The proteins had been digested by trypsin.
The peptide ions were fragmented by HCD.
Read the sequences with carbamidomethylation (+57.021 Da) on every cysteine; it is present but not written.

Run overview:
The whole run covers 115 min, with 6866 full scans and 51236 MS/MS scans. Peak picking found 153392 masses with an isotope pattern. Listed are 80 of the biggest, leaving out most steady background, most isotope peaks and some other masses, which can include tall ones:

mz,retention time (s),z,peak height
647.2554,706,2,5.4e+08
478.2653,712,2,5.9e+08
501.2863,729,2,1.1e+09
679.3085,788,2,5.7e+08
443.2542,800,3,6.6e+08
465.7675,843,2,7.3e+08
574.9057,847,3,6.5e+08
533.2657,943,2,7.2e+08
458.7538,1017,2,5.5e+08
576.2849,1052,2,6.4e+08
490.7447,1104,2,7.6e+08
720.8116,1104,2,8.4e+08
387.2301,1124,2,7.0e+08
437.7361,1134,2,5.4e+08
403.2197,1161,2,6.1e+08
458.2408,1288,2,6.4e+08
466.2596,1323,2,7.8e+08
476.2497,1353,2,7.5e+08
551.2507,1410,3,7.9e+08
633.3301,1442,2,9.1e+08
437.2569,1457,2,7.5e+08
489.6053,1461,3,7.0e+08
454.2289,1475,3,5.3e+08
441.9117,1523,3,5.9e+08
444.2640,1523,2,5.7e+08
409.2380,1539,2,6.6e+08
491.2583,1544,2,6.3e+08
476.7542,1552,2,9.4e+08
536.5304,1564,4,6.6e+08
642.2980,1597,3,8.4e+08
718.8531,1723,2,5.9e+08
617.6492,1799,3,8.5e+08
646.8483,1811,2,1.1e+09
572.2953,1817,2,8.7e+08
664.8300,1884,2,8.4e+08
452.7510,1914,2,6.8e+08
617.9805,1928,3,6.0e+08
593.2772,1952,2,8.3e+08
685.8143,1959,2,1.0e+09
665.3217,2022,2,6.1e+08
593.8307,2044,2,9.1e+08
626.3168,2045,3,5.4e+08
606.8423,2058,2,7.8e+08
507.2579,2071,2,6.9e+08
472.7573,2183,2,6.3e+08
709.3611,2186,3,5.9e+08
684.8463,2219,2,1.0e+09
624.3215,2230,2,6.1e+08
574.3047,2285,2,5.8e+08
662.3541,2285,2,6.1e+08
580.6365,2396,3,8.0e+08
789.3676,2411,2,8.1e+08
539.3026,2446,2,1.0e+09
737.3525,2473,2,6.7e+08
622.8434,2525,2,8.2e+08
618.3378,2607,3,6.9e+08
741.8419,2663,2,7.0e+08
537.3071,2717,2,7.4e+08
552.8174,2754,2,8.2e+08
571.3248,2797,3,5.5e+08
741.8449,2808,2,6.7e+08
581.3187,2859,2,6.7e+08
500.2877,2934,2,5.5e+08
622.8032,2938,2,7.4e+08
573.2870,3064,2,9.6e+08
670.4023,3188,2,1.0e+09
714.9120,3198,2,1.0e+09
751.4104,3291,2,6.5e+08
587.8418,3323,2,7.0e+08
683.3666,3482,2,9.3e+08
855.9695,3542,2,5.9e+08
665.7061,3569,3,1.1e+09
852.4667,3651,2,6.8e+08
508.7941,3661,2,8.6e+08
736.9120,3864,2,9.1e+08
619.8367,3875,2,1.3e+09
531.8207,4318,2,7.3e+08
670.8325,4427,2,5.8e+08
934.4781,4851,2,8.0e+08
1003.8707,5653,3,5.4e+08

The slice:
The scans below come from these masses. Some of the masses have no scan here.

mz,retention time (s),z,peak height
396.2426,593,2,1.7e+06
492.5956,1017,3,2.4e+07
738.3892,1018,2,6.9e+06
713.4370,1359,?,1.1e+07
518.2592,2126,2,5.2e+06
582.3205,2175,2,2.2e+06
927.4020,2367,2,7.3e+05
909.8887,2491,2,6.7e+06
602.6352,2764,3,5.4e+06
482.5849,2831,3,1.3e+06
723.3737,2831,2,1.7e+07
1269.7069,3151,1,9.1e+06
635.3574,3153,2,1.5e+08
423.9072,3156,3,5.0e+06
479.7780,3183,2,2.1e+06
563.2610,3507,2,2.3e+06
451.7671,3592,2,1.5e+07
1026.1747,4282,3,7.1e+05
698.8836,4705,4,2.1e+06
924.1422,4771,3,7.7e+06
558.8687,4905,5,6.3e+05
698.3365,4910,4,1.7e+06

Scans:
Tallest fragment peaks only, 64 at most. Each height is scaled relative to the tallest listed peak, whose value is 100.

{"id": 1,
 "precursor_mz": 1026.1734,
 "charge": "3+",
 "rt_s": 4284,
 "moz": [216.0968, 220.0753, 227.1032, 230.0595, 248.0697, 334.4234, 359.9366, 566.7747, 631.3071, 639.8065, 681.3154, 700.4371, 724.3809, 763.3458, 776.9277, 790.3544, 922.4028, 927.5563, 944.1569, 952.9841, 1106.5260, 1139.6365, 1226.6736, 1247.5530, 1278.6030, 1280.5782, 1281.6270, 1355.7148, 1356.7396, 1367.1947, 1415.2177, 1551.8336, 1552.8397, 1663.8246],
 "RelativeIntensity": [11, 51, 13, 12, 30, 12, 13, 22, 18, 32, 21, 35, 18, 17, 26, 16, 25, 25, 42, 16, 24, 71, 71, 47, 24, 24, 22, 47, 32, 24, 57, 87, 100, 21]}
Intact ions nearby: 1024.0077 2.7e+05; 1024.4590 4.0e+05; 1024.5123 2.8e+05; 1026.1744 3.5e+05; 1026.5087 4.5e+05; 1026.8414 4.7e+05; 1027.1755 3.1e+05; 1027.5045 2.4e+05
Matched peaks: [(1552.8397, "y14 isotope"), (1551.8336, "y14"), (1226.6736, "y11"), (1139.6365, "y10"), (1415.2177, "y26++"), (220.0753, "a2"), (1355.7148, "y12"), (700.4371, "y6"), (248.0697, "b2"), (927.5563, "y8"), (763.3458, "b14++"), (230.0595, "b2-H2O"), (216.0968, "TN internal")]
Top hit: CSPGTNTNIIDHSQPVESPDNLIEAVLR, probability 0.90

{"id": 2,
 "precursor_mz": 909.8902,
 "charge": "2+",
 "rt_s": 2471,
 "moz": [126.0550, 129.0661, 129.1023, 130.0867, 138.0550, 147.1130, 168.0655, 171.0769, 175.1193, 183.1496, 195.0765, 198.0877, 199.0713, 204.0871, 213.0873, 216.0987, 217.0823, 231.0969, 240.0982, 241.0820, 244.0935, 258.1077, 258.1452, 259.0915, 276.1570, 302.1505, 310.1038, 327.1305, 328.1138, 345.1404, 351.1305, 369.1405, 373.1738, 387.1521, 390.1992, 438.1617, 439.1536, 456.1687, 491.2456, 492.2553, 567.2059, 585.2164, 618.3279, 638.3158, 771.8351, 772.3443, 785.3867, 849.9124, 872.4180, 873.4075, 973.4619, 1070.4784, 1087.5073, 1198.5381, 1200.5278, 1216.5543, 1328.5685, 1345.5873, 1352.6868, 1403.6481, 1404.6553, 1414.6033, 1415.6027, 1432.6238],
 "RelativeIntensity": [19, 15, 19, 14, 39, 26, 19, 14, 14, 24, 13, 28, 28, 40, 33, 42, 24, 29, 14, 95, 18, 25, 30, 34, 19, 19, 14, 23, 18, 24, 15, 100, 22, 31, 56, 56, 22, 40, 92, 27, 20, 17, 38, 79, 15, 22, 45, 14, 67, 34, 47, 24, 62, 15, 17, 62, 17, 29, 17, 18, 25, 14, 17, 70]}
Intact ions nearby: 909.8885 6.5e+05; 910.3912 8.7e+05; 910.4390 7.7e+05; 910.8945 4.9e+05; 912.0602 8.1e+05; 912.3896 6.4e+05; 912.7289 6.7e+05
Matched peaks: [(369.1405, "b3-H2O"), (241.0820, "b2-H2O"), (491.2456, "y4"), (638.3158, "y5"), (1432.6238, "y12"), (872.4180, "y7"), (1216.5543, "y10"), (1087.5073, "y9"), (390.1992, "y3"), (973.4619, "y8"), (785.3867, "y6"), (216.0987, "QS internal"), (456.1687, "b4-H2O"), (259.0915, "b2"), (387.1521, "b3"), (258.1452, "y2-H2O"), (231.0969, "a2"), (1345.5873, "y11"), (199.0713, "SE-H2O internal"), (198.0877, "QS-H2O internal"), (147.1130, "y1"), (258.1077, "EQ internal"), (1070.4784, "y9-NH3"), (217.0823, "SE internal"), (345.1404, "EQS internal"), (327.1305, "EQS-H2O internal"), (373.1738, "y3-NH3"), (276.1570, "y2"), (129.1023, "y1-H2O"), (244.0935, "EN internal"), (585.2164, "b5-H2O"), (1415.6027, "y12-NH3"), (1328.5685, "y11-NH3"), (771.8351, "y13-H2O++"), (1198.5381, "y10-H2O"), (130.0867, "y1-NH3"), (240.0982, "EQ-H2O internal"), (1414.6033, "y12-H2O")]
Top hit: EEQSEENTSFFTNEK, probability 0.99

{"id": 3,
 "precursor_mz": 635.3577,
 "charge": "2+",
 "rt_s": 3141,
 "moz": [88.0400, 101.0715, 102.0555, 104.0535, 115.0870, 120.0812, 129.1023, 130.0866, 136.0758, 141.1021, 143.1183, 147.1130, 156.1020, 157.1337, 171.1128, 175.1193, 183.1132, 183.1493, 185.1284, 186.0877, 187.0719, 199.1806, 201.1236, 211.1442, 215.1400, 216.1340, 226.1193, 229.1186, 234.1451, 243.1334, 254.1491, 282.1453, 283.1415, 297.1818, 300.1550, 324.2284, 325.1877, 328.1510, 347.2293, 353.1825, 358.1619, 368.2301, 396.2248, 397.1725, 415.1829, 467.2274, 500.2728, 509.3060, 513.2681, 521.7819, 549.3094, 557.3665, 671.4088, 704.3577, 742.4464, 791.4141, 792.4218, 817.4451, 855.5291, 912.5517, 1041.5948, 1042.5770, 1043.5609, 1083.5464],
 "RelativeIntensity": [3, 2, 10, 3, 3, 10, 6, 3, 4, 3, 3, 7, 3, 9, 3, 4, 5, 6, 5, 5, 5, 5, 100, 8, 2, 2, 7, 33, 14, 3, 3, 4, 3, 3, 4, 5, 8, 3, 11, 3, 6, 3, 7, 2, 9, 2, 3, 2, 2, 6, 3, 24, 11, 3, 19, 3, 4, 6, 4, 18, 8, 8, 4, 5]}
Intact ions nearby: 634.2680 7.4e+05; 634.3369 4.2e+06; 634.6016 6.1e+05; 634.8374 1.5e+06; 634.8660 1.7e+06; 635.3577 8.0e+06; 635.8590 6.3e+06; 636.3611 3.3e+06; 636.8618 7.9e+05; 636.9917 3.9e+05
Matched peaks: [(201.1236, "a2"), (229.1186, "b2"), (557.3665, "y5"), (742.4464, "y7"), (912.5517, "y9"), (234.1451, "y2"), (347.2293, "y3"), (671.4088, "y6"), (102.0555, "imm E"), (415.1829, "b4"), (157.1337, "LA-CO internal"), (325.1877, "NPI internal"), (211.1442, "PI internal"), (1041.5948, "y10"), (396.2248, "LANP internal"), (147.1130, "y1"), (183.1493, "PI-CO internal"), (358.1619, "b3"), (129.1023, "y1-H2O"), (187.0719, "EG internal"), (324.2284, "PII internal"), (185.1284, "LA internal"), (186.0877, "AN internal"), (300.1550, "LEG internal"), (282.1453, "LEG-H2O internal"), (855.5291, "y8"), (130.0866, "y1-NH3"), (243.1334, "LE internal"), (88.0400, "a1"), (171.1128, "GL internal"), (143.1183, "GL-CO internal"), (283.1415, "ANP internal"), (397.1725, "b4-H2O"), (215.1400, "LE-CO internal"), (216.1340, "y2-H2O")]
Top hit: DLEGLANPIISK, probability 0.99

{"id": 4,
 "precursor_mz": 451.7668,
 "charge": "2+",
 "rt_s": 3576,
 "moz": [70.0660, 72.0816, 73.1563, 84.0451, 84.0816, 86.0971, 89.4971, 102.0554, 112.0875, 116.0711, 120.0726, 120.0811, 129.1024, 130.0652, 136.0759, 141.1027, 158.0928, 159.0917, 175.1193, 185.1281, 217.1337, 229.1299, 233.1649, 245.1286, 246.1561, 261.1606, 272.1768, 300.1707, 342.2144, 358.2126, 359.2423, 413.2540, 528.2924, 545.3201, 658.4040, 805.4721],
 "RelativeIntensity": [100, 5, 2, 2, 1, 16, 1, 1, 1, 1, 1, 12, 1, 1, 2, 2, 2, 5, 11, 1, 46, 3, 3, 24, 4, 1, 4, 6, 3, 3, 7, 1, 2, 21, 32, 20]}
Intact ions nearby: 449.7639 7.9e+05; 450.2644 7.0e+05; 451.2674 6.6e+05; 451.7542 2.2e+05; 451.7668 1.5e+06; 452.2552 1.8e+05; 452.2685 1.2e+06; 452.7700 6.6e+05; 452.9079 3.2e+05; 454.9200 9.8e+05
Matched peaks: [(70.0660, "imm P"), (217.1337, "a2"), (658.4040, "y5"), (245.1286, "b2"), (545.3201, "y4"), (805.4721, "y6"), (86.0971, "imm L/I"), (120.0811, "imm F"), (175.1193, "y1"), (359.2423, "y3"), (300.1707, "LW internal"), (159.0917, "imm W"), (272.1768, "LW-CO internal"), (246.1561, "y2"), (342.2144, "y3-NH3"), (358.2126, "b3"), (233.1649, "FL-CO internal"), (229.1299, "y2-NH3"), (158.0928, "y1-NH3"), (528.2924, "y4-NH3"), (261.1606, "FL internal"), (185.1281, "LA internal"), (413.2540, "LWL internal"), (112.0875, "imm R-NH3")]
Top hit: PFLWLAR, probability 0.90

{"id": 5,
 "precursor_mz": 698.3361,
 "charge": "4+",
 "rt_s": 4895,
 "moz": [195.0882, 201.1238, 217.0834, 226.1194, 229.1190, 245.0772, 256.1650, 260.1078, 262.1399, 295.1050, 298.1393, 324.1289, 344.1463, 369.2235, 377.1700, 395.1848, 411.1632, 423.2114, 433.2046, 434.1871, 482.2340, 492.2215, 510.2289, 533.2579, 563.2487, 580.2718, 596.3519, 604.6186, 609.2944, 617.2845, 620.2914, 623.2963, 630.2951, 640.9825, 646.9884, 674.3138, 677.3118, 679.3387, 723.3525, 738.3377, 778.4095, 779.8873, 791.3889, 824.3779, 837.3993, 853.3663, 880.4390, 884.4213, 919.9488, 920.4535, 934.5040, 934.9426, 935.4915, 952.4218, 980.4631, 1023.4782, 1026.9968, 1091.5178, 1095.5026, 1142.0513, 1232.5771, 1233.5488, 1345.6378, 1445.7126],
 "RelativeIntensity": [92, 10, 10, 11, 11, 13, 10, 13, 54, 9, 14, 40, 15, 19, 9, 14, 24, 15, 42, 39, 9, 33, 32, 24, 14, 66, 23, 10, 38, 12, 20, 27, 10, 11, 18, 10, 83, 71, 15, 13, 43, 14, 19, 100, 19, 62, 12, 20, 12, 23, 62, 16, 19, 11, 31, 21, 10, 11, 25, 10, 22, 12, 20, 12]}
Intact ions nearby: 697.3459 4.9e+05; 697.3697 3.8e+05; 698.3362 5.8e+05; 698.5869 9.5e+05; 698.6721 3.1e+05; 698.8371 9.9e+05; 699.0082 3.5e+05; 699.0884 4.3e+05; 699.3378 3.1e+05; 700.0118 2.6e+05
Matched peaks: [(824.3779, "y8"), (195.0882, "b2"), (677.3118, "y7"), (853.3663, "b8"), (262.1399, "y2"), (324.1289, "b3"), (434.1871, "y4"), (609.2944, "b6"), (492.2215, "b5-H2O"), (510.2289, "b5"), (980.4631, "y10"), (623.2963, "b17+++"), (1095.5026, "y11"), (533.2579, "y5"), (411.1632, "b4"), (920.4535, "y17++ isotope"), (1232.5771, "y12"), (1023.4782, "b10"), (884.4213, "y16++"), (620.2914, "y6"), (1345.6378, "y13"), (791.3889, "y15++"), (723.3525, "b13++"), (423.2114, "WHV internal"), (344.1463, "VED internal"), (395.1848, "AWH internal"), (779.8873, "b14++"), (245.0772, "ED internal"), (738.3377, "b7"), (919.9488, "y17++"), (952.4218, "b9"), (229.1190, "VE internal"), (1091.5178, "y20++"), (217.0834, "ES internal"), (1026.9968, "y19++"), (201.1238, "VE-CO internal"), (482.2340, "y14+++"), (377.1700, "y3")]
Top hit: GHESVVEDVAWHVLHDGVFGSVGDDK, probability 0.99
Likely co-fragmented peptide: GMAMNLDVDNVGVVVFGNDK [z=3] - b3 260.1078, y4 433.2046, y5 580.2718, y6 679.3387, y7 778.4095, y9 934.5040

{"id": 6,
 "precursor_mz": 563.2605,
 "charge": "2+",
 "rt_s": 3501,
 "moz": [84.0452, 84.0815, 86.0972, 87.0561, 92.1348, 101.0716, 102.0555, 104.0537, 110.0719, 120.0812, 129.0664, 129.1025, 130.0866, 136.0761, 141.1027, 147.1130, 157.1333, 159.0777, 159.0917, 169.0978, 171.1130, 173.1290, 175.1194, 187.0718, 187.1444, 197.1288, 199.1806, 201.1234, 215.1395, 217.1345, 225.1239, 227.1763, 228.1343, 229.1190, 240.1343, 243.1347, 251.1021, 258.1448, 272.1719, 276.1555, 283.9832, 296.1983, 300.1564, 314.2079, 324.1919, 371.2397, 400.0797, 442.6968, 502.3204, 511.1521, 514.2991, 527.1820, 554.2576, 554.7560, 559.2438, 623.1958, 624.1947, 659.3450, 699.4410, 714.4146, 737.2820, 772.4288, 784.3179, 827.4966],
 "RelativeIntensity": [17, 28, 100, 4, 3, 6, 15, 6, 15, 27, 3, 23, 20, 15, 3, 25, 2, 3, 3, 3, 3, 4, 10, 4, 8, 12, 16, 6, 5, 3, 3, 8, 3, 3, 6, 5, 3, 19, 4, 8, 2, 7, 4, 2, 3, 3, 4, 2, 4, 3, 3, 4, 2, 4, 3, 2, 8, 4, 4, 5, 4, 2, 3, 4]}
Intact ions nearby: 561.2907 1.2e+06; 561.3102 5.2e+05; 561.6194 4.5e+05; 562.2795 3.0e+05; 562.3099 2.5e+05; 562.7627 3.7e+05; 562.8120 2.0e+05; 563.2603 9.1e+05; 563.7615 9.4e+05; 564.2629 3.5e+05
Matched peaks: no assignments
Top hit: unassigned

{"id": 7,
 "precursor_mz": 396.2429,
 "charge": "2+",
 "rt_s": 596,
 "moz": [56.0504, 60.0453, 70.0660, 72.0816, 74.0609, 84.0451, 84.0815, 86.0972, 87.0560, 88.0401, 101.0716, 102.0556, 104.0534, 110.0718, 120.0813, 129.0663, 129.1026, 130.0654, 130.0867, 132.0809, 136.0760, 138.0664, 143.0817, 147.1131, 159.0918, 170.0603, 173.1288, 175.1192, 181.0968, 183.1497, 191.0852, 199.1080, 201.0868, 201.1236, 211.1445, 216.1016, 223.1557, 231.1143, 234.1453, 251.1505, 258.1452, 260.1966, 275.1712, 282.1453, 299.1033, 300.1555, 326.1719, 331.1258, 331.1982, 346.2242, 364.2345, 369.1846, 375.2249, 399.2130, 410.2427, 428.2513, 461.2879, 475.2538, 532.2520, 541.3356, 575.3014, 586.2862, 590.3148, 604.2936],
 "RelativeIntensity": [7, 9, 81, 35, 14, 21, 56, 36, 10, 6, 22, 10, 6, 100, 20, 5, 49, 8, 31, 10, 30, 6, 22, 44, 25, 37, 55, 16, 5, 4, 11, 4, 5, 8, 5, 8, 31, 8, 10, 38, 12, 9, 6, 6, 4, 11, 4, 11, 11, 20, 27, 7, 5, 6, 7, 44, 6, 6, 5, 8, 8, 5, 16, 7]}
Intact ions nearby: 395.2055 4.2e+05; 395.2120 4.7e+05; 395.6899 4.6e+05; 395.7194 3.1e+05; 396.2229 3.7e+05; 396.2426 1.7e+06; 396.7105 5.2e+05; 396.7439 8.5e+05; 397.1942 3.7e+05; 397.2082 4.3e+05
Matched peaks: [(110.0718, "imm H"), (70.0660, "imm P"), (84.0815, "imm K-NH3"), (129.1026, "y1-H2O"), (428.2513, "y4"), (147.1131, "y1"), (251.1505, "b2"), (86.0972, "imm L/I"), (130.0867, "y1-NH3"), (223.1557, "a2"), (364.2345, "b3"), (346.2242, "b3-H2O"), (331.1982, "y3"), (234.1453, "y2"), (60.0453, "imm S"), (541.3356, "y5"), (410.2427, "y4-H2O"), (461.2879, "b4"), (282.1453, "PPS internal"), (211.1445, "IP internal"), (183.1497, "IP-CO internal")]
Top hit: HLIPPSK, probability 0.90; alternatively HLLPPSK, probability 0.05
The sequence fits with Ile and with Leu.

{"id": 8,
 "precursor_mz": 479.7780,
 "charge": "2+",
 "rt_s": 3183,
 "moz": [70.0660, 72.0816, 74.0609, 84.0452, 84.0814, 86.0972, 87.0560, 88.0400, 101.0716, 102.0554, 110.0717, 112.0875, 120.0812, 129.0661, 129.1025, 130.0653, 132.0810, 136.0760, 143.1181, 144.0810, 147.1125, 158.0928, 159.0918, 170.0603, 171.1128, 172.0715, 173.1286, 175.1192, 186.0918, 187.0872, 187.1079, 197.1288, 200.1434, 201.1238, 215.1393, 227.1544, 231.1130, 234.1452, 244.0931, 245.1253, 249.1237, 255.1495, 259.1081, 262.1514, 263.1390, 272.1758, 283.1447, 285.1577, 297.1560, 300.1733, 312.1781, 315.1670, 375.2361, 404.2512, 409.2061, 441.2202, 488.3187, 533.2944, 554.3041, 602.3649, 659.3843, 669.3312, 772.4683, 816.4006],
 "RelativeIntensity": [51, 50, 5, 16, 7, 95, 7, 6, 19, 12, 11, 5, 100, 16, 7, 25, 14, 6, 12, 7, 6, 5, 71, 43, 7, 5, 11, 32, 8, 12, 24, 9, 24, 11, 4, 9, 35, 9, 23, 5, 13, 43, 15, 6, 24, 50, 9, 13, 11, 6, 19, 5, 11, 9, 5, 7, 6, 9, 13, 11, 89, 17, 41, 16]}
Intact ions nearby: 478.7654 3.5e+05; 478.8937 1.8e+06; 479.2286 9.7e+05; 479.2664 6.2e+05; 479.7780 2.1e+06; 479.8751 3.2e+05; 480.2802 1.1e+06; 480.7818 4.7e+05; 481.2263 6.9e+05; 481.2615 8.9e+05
Matched peaks: [(86.0972, "imm L/I"), (659.3843, "y6"), (159.0918, "imm W"), (272.1758, "a2"), (772.4683, "y7"), (175.1192, "y1"), (285.1577, "LGN internal"), (375.2361, "y3"), (602.3649, "y5"), (87.0560, "imm N"), (262.1514, "y2"), (488.3187, "y4"), (300.1733, "b2"), (245.1253, "y2-NH3"), (158.0928, "y1-NH3"), (112.0875, "imm R-NH3")]
Top hit: WLGNLLSR, probability 0.99
Likely co-fragmented peptide: EFGADVFDLEHR [z=3] - y2 312.1781, y3 441.2202, y4 554.3041, y5 669.3312, y6 816.4006

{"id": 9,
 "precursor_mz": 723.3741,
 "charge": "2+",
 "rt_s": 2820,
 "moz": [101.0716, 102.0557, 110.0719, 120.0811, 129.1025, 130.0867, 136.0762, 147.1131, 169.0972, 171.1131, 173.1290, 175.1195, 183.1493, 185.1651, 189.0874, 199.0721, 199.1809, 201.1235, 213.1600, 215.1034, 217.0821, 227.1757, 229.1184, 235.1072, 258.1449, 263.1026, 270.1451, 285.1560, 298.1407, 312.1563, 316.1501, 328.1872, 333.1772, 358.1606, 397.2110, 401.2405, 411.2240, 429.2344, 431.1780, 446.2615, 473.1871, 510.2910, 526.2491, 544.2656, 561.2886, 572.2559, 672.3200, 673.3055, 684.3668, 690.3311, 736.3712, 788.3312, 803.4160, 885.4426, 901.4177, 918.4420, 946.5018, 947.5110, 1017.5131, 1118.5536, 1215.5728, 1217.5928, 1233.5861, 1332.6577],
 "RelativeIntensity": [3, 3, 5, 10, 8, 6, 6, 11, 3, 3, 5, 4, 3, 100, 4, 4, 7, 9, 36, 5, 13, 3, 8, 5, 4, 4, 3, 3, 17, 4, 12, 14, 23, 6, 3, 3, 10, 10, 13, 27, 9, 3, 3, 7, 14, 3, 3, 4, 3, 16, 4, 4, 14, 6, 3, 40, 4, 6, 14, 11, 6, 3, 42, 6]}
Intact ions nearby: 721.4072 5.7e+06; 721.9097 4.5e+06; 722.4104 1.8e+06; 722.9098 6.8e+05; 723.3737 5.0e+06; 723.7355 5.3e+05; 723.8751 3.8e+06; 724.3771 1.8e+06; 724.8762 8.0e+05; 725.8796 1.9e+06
Matched peaks: [(185.1651, "a2"), (1233.5861, "y11"), (918.4420, "y8"), (213.1600, "b2"), (446.2615, "y4"), (333.1772, "y3"), (690.3311, "y6"), (803.4160, "y7"), (561.2886, "y5"), (1017.5131, "y9"), (328.1872, "b3"), (217.0821, "DT internal"), (431.1780, "DTVD internal"), (316.1501, "y3-NH3"), (1118.5536, "y10"), (147.1131, "y1"), (411.2240, "b4-H2O"), (429.2344, "b4"), (201.1235, "TV internal"), (473.1871, "DIED internal"), (129.1025, "y1-H2O"), (229.1184, "DI internal"), (544.2656, "y5-NH3"), (1332.6577, "y12"), (1215.5728, "y11-H2O"), (130.0867, "y1-NH3"), (358.1606, "DIE internal"), (173.1290, "TV-CO internal"), (215.1034, "VD internal"), (673.3055, "y6-NH3"), (189.0874, "DT-CO internal"), (199.0721, "DT-H2O internal"), (258.1449, "y2-H2O"), (672.3200, "y6-H2O"), (901.4177, "y8-NH3"), (510.2910, "b5-H2O"), (102.0557, "imm E"), (171.1131, "IG internal"), (401.2405, "a4")]
Top hit: IVDTVDIEDIGEK, probability 0.99

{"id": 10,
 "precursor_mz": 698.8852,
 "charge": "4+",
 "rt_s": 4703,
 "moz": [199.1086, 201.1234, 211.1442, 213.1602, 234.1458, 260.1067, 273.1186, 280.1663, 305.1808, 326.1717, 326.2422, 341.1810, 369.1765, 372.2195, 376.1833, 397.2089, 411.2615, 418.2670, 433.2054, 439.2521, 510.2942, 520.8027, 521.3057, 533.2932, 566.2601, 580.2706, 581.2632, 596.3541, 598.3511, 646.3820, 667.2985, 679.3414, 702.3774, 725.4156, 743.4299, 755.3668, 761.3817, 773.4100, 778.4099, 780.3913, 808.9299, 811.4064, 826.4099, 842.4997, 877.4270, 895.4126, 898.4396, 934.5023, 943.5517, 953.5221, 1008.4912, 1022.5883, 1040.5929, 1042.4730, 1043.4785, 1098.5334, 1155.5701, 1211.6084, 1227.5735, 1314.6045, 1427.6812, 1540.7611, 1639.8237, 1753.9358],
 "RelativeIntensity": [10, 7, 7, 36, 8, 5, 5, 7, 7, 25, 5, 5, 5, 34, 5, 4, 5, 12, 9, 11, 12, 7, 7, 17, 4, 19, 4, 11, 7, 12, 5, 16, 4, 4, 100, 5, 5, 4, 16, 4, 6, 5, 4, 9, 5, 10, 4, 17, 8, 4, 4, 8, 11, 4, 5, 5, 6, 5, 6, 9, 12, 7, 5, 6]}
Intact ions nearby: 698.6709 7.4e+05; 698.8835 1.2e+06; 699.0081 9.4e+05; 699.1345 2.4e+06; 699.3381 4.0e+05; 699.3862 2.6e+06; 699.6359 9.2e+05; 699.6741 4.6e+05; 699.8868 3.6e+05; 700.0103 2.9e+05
Matched peaks: [(743.4299, "y7"), (213.1602, "b2"), (372.2195, "y7++"), (326.1717, "PID internal"), (533.2932, "y5"), (418.2670, "y4"), (646.3820, "y6"), (510.2942, "b5-NH3"), (1040.5929, "y10"), (439.2521, "PIDL internal"), (199.1086, "PT internal"), (842.4997, "y8"), (943.5517, "y9"), (234.1458, "y2"), (1022.5883, "y10-H2O"), (521.3057, "y10++ isotope"), (305.1808, "y3"), (598.3511, "b6"), (520.8027, "y10++"), (201.1234, "y4-NH3++"), (211.1442, "LP internal"), (1639.8237, "b15"), (326.2422, "b3"), (811.4064, "b15-H2O++"), (411.2615, "LPTV internal"), (273.1186, "SNA internal"), (725.4156, "y7-H2O")]
Top hit: IVISNAFIDLHEASELPTVPIDLASK, probability 0.99
Likely co-fragmented peptide: GMAMNLDVDNVGVVVFGNDK [z=3] - b3 260.1067, y3 376.1833, y4 433.2054, y5 580.2706, y6 679.3414, y7 778.4099, y9 934.5023

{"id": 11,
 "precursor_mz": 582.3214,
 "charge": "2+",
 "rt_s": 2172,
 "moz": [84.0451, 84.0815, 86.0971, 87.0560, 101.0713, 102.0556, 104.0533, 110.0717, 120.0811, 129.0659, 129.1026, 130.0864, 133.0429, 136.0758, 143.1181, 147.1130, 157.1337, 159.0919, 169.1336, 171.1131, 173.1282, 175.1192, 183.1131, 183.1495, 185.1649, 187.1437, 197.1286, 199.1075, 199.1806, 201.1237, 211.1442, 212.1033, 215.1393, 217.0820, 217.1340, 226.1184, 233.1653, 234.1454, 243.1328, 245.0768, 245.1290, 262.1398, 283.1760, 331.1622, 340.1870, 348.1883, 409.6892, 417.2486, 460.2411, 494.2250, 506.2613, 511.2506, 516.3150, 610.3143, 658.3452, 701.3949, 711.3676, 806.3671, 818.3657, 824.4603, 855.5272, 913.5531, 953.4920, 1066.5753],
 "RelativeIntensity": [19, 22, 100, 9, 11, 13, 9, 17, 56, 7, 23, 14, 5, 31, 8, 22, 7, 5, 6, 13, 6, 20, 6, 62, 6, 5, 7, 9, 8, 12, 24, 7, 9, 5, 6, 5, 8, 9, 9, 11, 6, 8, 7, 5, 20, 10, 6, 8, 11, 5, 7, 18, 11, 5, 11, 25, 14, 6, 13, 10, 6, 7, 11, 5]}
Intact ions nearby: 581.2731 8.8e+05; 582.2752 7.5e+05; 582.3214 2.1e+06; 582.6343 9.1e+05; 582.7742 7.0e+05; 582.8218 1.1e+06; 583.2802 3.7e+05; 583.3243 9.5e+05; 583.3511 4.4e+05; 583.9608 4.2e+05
Matched peaks: [(86.0971, "imm L/I"), (183.1495, "a2"), (136.0758, "imm Y"), (211.1442, "b2"), (129.1026, "y1-H2O"), (84.0815, "imm K-NH3"), (147.1130, "y1"), (340.1870, "b3"), (84.0451, "imm E-H2O"), (511.2506, "y4"), (711.3676, "y6"), (130.0864, "y1-NH3"), (102.0556, "imm E"), (201.1237, "TV internal"), (953.4920, "y8"), (348.1883, "y3"), (824.4603, "y7"), (234.1454, "y2"), (215.1393, "IT internal"), (243.1328, "LE internal"), (87.0560, "imm N"), (197.1286, "IT-H2O internal"), (183.1131, "TV-H2O internal"), (173.1282, "TV-CO internal"), (1066.5753, "y9"), (494.2250, "y4-NH3"), (187.1437, "IT-CO internal"), (331.1622, "y3-NH3"), (610.3143, "y5")]
Top hit: PLEITVYNSK, probability 0.99

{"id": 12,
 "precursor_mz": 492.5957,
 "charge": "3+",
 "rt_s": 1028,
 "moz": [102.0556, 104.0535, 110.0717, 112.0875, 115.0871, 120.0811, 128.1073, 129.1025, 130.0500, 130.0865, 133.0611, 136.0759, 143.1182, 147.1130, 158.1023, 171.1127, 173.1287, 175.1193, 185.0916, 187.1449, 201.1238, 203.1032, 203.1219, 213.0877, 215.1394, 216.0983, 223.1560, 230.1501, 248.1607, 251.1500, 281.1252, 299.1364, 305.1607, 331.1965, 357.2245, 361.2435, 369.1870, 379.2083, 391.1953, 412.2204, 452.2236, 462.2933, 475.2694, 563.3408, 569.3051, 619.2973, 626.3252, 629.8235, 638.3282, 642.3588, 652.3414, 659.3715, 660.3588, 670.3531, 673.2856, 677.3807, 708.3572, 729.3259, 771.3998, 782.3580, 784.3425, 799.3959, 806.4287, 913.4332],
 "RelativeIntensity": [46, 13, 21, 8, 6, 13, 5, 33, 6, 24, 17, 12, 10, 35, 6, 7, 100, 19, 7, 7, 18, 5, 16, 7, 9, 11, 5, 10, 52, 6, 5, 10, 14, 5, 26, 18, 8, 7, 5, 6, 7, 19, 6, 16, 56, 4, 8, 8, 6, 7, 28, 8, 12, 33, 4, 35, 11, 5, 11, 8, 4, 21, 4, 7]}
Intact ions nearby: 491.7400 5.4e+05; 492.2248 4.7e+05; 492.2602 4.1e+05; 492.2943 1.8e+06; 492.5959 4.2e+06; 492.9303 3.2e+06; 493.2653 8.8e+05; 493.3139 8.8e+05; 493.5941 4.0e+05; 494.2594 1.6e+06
Matched peaks: [(173.1287, "a2"), (569.3051, "b5"), (248.1607, "y2"), (102.0556, "imm E"), (677.3807, "y6"), (147.1130, "y1"), (670.3531, "b6"), (129.1025, "y1-H2O"), (652.3414, "b6-H2O"), (357.2245, "b3"), (130.0865, "y1-NH3"), (799.3959, "b7"), (462.2933, "y4"), (201.1238, "b2"), (361.2435, "y3"), (563.3408, "y5"), (660.3588, "y6-NH3"), (771.3998, "a7"), (216.0983, "NT internal"), (230.1501, "y2-H2O"), (215.1394, "TI internal"), (112.0875, "imm R-NH3"), (659.3715, "y6-H2O"), (629.8235, "y11-NH3++"), (369.1870, "RPD internal"), (913.4332, "b8"), (213.0877, "PD internal"), (187.1449, "TI-CO internal"), (642.3588, "a6"), (185.0916, "PD-CO internal"), (638.3282, "y11++"), (203.1032, "TT internal"), (391.1953, "b7-H2O++"), (806.4287, "y7")]
Top hit: SLRPDTENTTITK, probability 0.99

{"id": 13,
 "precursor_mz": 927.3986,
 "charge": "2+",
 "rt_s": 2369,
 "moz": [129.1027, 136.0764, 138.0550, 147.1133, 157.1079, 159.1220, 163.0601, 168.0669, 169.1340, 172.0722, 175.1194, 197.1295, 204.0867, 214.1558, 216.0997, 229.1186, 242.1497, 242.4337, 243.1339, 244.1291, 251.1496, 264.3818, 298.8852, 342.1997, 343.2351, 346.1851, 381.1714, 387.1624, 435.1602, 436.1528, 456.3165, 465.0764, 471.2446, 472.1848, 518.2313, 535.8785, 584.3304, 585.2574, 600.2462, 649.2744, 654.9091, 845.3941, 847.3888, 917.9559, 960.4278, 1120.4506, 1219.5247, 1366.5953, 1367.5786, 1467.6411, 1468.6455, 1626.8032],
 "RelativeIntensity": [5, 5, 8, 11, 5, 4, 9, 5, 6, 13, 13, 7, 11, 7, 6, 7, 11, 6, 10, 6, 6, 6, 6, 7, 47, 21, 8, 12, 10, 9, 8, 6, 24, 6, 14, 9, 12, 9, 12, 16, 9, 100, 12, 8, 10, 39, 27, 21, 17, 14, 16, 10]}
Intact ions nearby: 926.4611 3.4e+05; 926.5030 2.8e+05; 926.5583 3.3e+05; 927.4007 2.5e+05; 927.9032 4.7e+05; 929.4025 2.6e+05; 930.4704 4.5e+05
Matched peaks: [(845.3941, "y8"), (1120.4506, "y10"), (1219.5247, "y11"), (346.1851, "y3"), (1366.5953, "y12"), (1468.6455, "y13 isotope"), (649.2744, "y6"), (518.2313, "y5"), (1467.6411, "y13"), (172.0722, "b2"), (175.1194, "y1"), (387.1624, "b4"), (960.4278, "y9"), (197.1295, "PV internal"), (472.1848, "VCDP internal"), (216.0997, "NT internal"), (169.1340, "PV-CO internal"), (157.1079, "y1-H2O")]
Top hit: NGNTTFVCDPVMGDNGR, probability 0.99

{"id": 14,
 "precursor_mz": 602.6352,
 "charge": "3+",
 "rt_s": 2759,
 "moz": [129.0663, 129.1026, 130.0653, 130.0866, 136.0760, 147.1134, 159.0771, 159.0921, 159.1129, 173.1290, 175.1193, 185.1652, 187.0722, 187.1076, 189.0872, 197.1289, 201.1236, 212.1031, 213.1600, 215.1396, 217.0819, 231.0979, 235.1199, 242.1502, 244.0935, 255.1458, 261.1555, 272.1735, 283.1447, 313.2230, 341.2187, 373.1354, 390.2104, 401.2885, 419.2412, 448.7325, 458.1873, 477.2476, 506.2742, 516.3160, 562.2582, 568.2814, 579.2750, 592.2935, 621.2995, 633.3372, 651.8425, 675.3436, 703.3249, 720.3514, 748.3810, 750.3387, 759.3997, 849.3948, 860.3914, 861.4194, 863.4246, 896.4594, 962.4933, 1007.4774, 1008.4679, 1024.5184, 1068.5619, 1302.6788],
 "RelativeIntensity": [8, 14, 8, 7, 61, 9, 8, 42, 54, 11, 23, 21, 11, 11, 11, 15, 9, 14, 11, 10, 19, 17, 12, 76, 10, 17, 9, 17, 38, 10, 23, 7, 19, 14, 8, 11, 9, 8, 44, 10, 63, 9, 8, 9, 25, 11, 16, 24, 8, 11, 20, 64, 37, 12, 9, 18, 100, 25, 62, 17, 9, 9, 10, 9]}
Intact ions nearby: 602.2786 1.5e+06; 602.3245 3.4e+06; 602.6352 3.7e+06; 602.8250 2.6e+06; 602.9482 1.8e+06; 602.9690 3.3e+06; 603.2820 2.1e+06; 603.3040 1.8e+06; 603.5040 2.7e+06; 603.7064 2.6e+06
Matched peaks: [(136.0760, "imm Y"), (283.1447, "a2"), (759.3997, "y7"), (896.4594, "y8"), (175.1193, "y1"), (748.3810, "y13++"), (401.2885, "y3"), (633.3372, "y11++"), (448.7325, "y8++"), (516.3160, "y4"), (244.0935, "GAD internal"), (568.2814, "y10-NH3++"), (1024.5184, "y9"), (579.2750, "b10-H2O++")]
Top hit: FYTELQQHGADDLLR, probability 0.99

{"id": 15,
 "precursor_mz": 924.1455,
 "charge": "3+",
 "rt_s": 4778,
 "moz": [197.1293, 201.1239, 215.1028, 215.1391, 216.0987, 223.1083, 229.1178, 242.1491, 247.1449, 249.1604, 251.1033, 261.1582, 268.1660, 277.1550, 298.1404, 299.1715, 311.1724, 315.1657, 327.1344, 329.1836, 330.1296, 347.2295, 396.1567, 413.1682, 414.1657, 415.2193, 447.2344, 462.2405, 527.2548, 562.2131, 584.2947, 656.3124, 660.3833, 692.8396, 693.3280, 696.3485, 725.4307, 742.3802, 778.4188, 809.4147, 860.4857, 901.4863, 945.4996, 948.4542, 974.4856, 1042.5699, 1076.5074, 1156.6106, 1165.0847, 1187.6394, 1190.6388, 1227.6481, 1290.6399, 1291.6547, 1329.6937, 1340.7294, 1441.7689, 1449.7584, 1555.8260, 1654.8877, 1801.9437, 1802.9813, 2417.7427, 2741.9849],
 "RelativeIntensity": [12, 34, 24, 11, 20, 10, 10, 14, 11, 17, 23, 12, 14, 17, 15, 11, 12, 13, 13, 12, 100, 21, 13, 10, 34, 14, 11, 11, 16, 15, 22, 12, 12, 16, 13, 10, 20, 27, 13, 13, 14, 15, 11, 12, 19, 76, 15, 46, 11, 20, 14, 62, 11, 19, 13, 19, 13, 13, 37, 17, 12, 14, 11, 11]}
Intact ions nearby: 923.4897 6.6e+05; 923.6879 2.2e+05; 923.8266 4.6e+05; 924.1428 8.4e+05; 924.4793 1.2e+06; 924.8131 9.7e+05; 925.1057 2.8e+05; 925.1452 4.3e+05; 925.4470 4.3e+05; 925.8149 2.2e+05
Matched peaks: [(330.1296, "b3"), (1042.5699, "y9"), (1227.6481, "y11"), (1156.6106, "y10"), (1555.8260, "y14"), (414.1657, "SYY internal"), (201.1239, "IS internal"), (215.1028, "b2"), (251.1033, "SY internal"), (347.2295, "y3"), (216.0987, "NT internal"), (725.4307, "y6"), (1340.7294, "y12"), (249.1604, "YI-CO internal"), (277.1550, "YI internal"), (1654.8877, "y15"), (901.4863, "y16++"), (242.1491, "QI internal"), (778.4188, "y14++"), (396.1567, "SYY-H2O internal"), (315.1657, "VNT internal"), (327.1344, "YY internal"), (1441.7689, "y13"), (329.1836, "NTI internal"), (1801.9437, "y16"), (311.1724, "NTI-H2O internal"), (299.1715, "IAN internal"), (215.1391, "TI internal"), (247.1449, "FV internal"), (229.1178, "DI internal"), (696.3485, "PGYHQI internal"), (223.1083, "SY-CO internal")]
Top hit: VDDISYYIFVNTIANPGYHQISLK, probability 0.99
Likely co-fragmented peptide: VPLSSITHFTIDGDVLVNYIHWGGK [z=3] - b2 197.1293, y3 261.1582, y4 447.2344, y5 584.2947, y8 974.4856

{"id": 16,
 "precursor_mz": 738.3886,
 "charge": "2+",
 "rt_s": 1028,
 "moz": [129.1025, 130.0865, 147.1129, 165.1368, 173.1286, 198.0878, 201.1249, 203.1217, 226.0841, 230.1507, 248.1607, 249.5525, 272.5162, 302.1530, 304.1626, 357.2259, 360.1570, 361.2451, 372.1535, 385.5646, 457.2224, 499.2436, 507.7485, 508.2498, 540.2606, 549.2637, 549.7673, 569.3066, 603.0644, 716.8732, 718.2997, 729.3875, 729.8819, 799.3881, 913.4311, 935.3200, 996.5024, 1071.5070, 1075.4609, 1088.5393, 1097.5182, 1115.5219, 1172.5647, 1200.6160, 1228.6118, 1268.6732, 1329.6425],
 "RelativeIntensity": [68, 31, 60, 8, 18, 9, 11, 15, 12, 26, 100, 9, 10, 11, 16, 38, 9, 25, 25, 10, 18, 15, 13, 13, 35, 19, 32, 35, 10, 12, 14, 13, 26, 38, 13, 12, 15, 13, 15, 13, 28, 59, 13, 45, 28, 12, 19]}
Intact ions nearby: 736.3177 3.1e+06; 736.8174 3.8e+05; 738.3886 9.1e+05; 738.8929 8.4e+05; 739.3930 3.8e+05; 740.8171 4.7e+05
Same neutral mass as scan 12, at another charge and at about the same time. The peaks in common include scan 12's b2, b3, b5, b7, b8, y1, y2 and y3.
Matched peaks: [(248.1607, "y2"), (129.1025, "y1-H2O"), (147.1129, "y1"), (1115.5219, "b10"), (1200.6160, "a11"), (357.2259, "b3"), (799.3881, "b7"), (569.3066, "b5"), (549.7673, "b10-NH3++"), (130.0865, "y1-NH3"), (1097.5182, "b10-H2O"), (1228.6118, "b11"), (729.8819, "p-NH3++"), (230.1507, "y2-H2O"), (361.2451, "y3"), (549.2637, "b10-H2O++"), (1329.6425, "b12"), (173.1286, "a2"), (457.2224, "b8++"), (913.4311, "b8"), (729.3875, "p-H2O++"), (508.2498, "b9++ isotope"), (507.7485, "b9++"), (201.1249, "b2")]
Top hit: SLRPDTENTTITK, probability 0.99

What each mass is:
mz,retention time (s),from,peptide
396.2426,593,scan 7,HLIPPSK
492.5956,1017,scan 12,SLRPDTENTTITK
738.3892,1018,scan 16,SLRPDTENTTITK
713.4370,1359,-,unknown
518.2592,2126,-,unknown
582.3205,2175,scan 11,PLEITVYNSK
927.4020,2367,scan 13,NGNTTFVCDPVMGDNGR
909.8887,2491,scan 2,EEQSEENTSFFTNEK
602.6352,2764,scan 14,FYTELQQHGADDLLR
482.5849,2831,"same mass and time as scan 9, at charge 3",IVDTVDIEDIGEK
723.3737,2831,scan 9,IVDTVDIEDIGEK
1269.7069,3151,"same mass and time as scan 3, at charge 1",DLEGLANPIISK
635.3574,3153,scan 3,DLEGLANPIISK
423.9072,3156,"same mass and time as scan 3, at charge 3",DLEGLANPIISK
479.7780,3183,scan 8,WLGNLLSR
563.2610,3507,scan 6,unknown
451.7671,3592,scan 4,PFLWLAR
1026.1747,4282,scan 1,CSPGTNTNIIDHSQPVESPDNLIEAVLR
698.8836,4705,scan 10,IVISNAFIDLHEASELPTVPIDLASK
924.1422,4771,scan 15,VDDISYYIFVNTIANPGYHQISLK
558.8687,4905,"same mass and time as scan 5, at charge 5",GHESVVEDVAWHVLHDGVFGSVGDDK
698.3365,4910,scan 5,GHESVVEDVAWHVLHDGVFGSVGDDK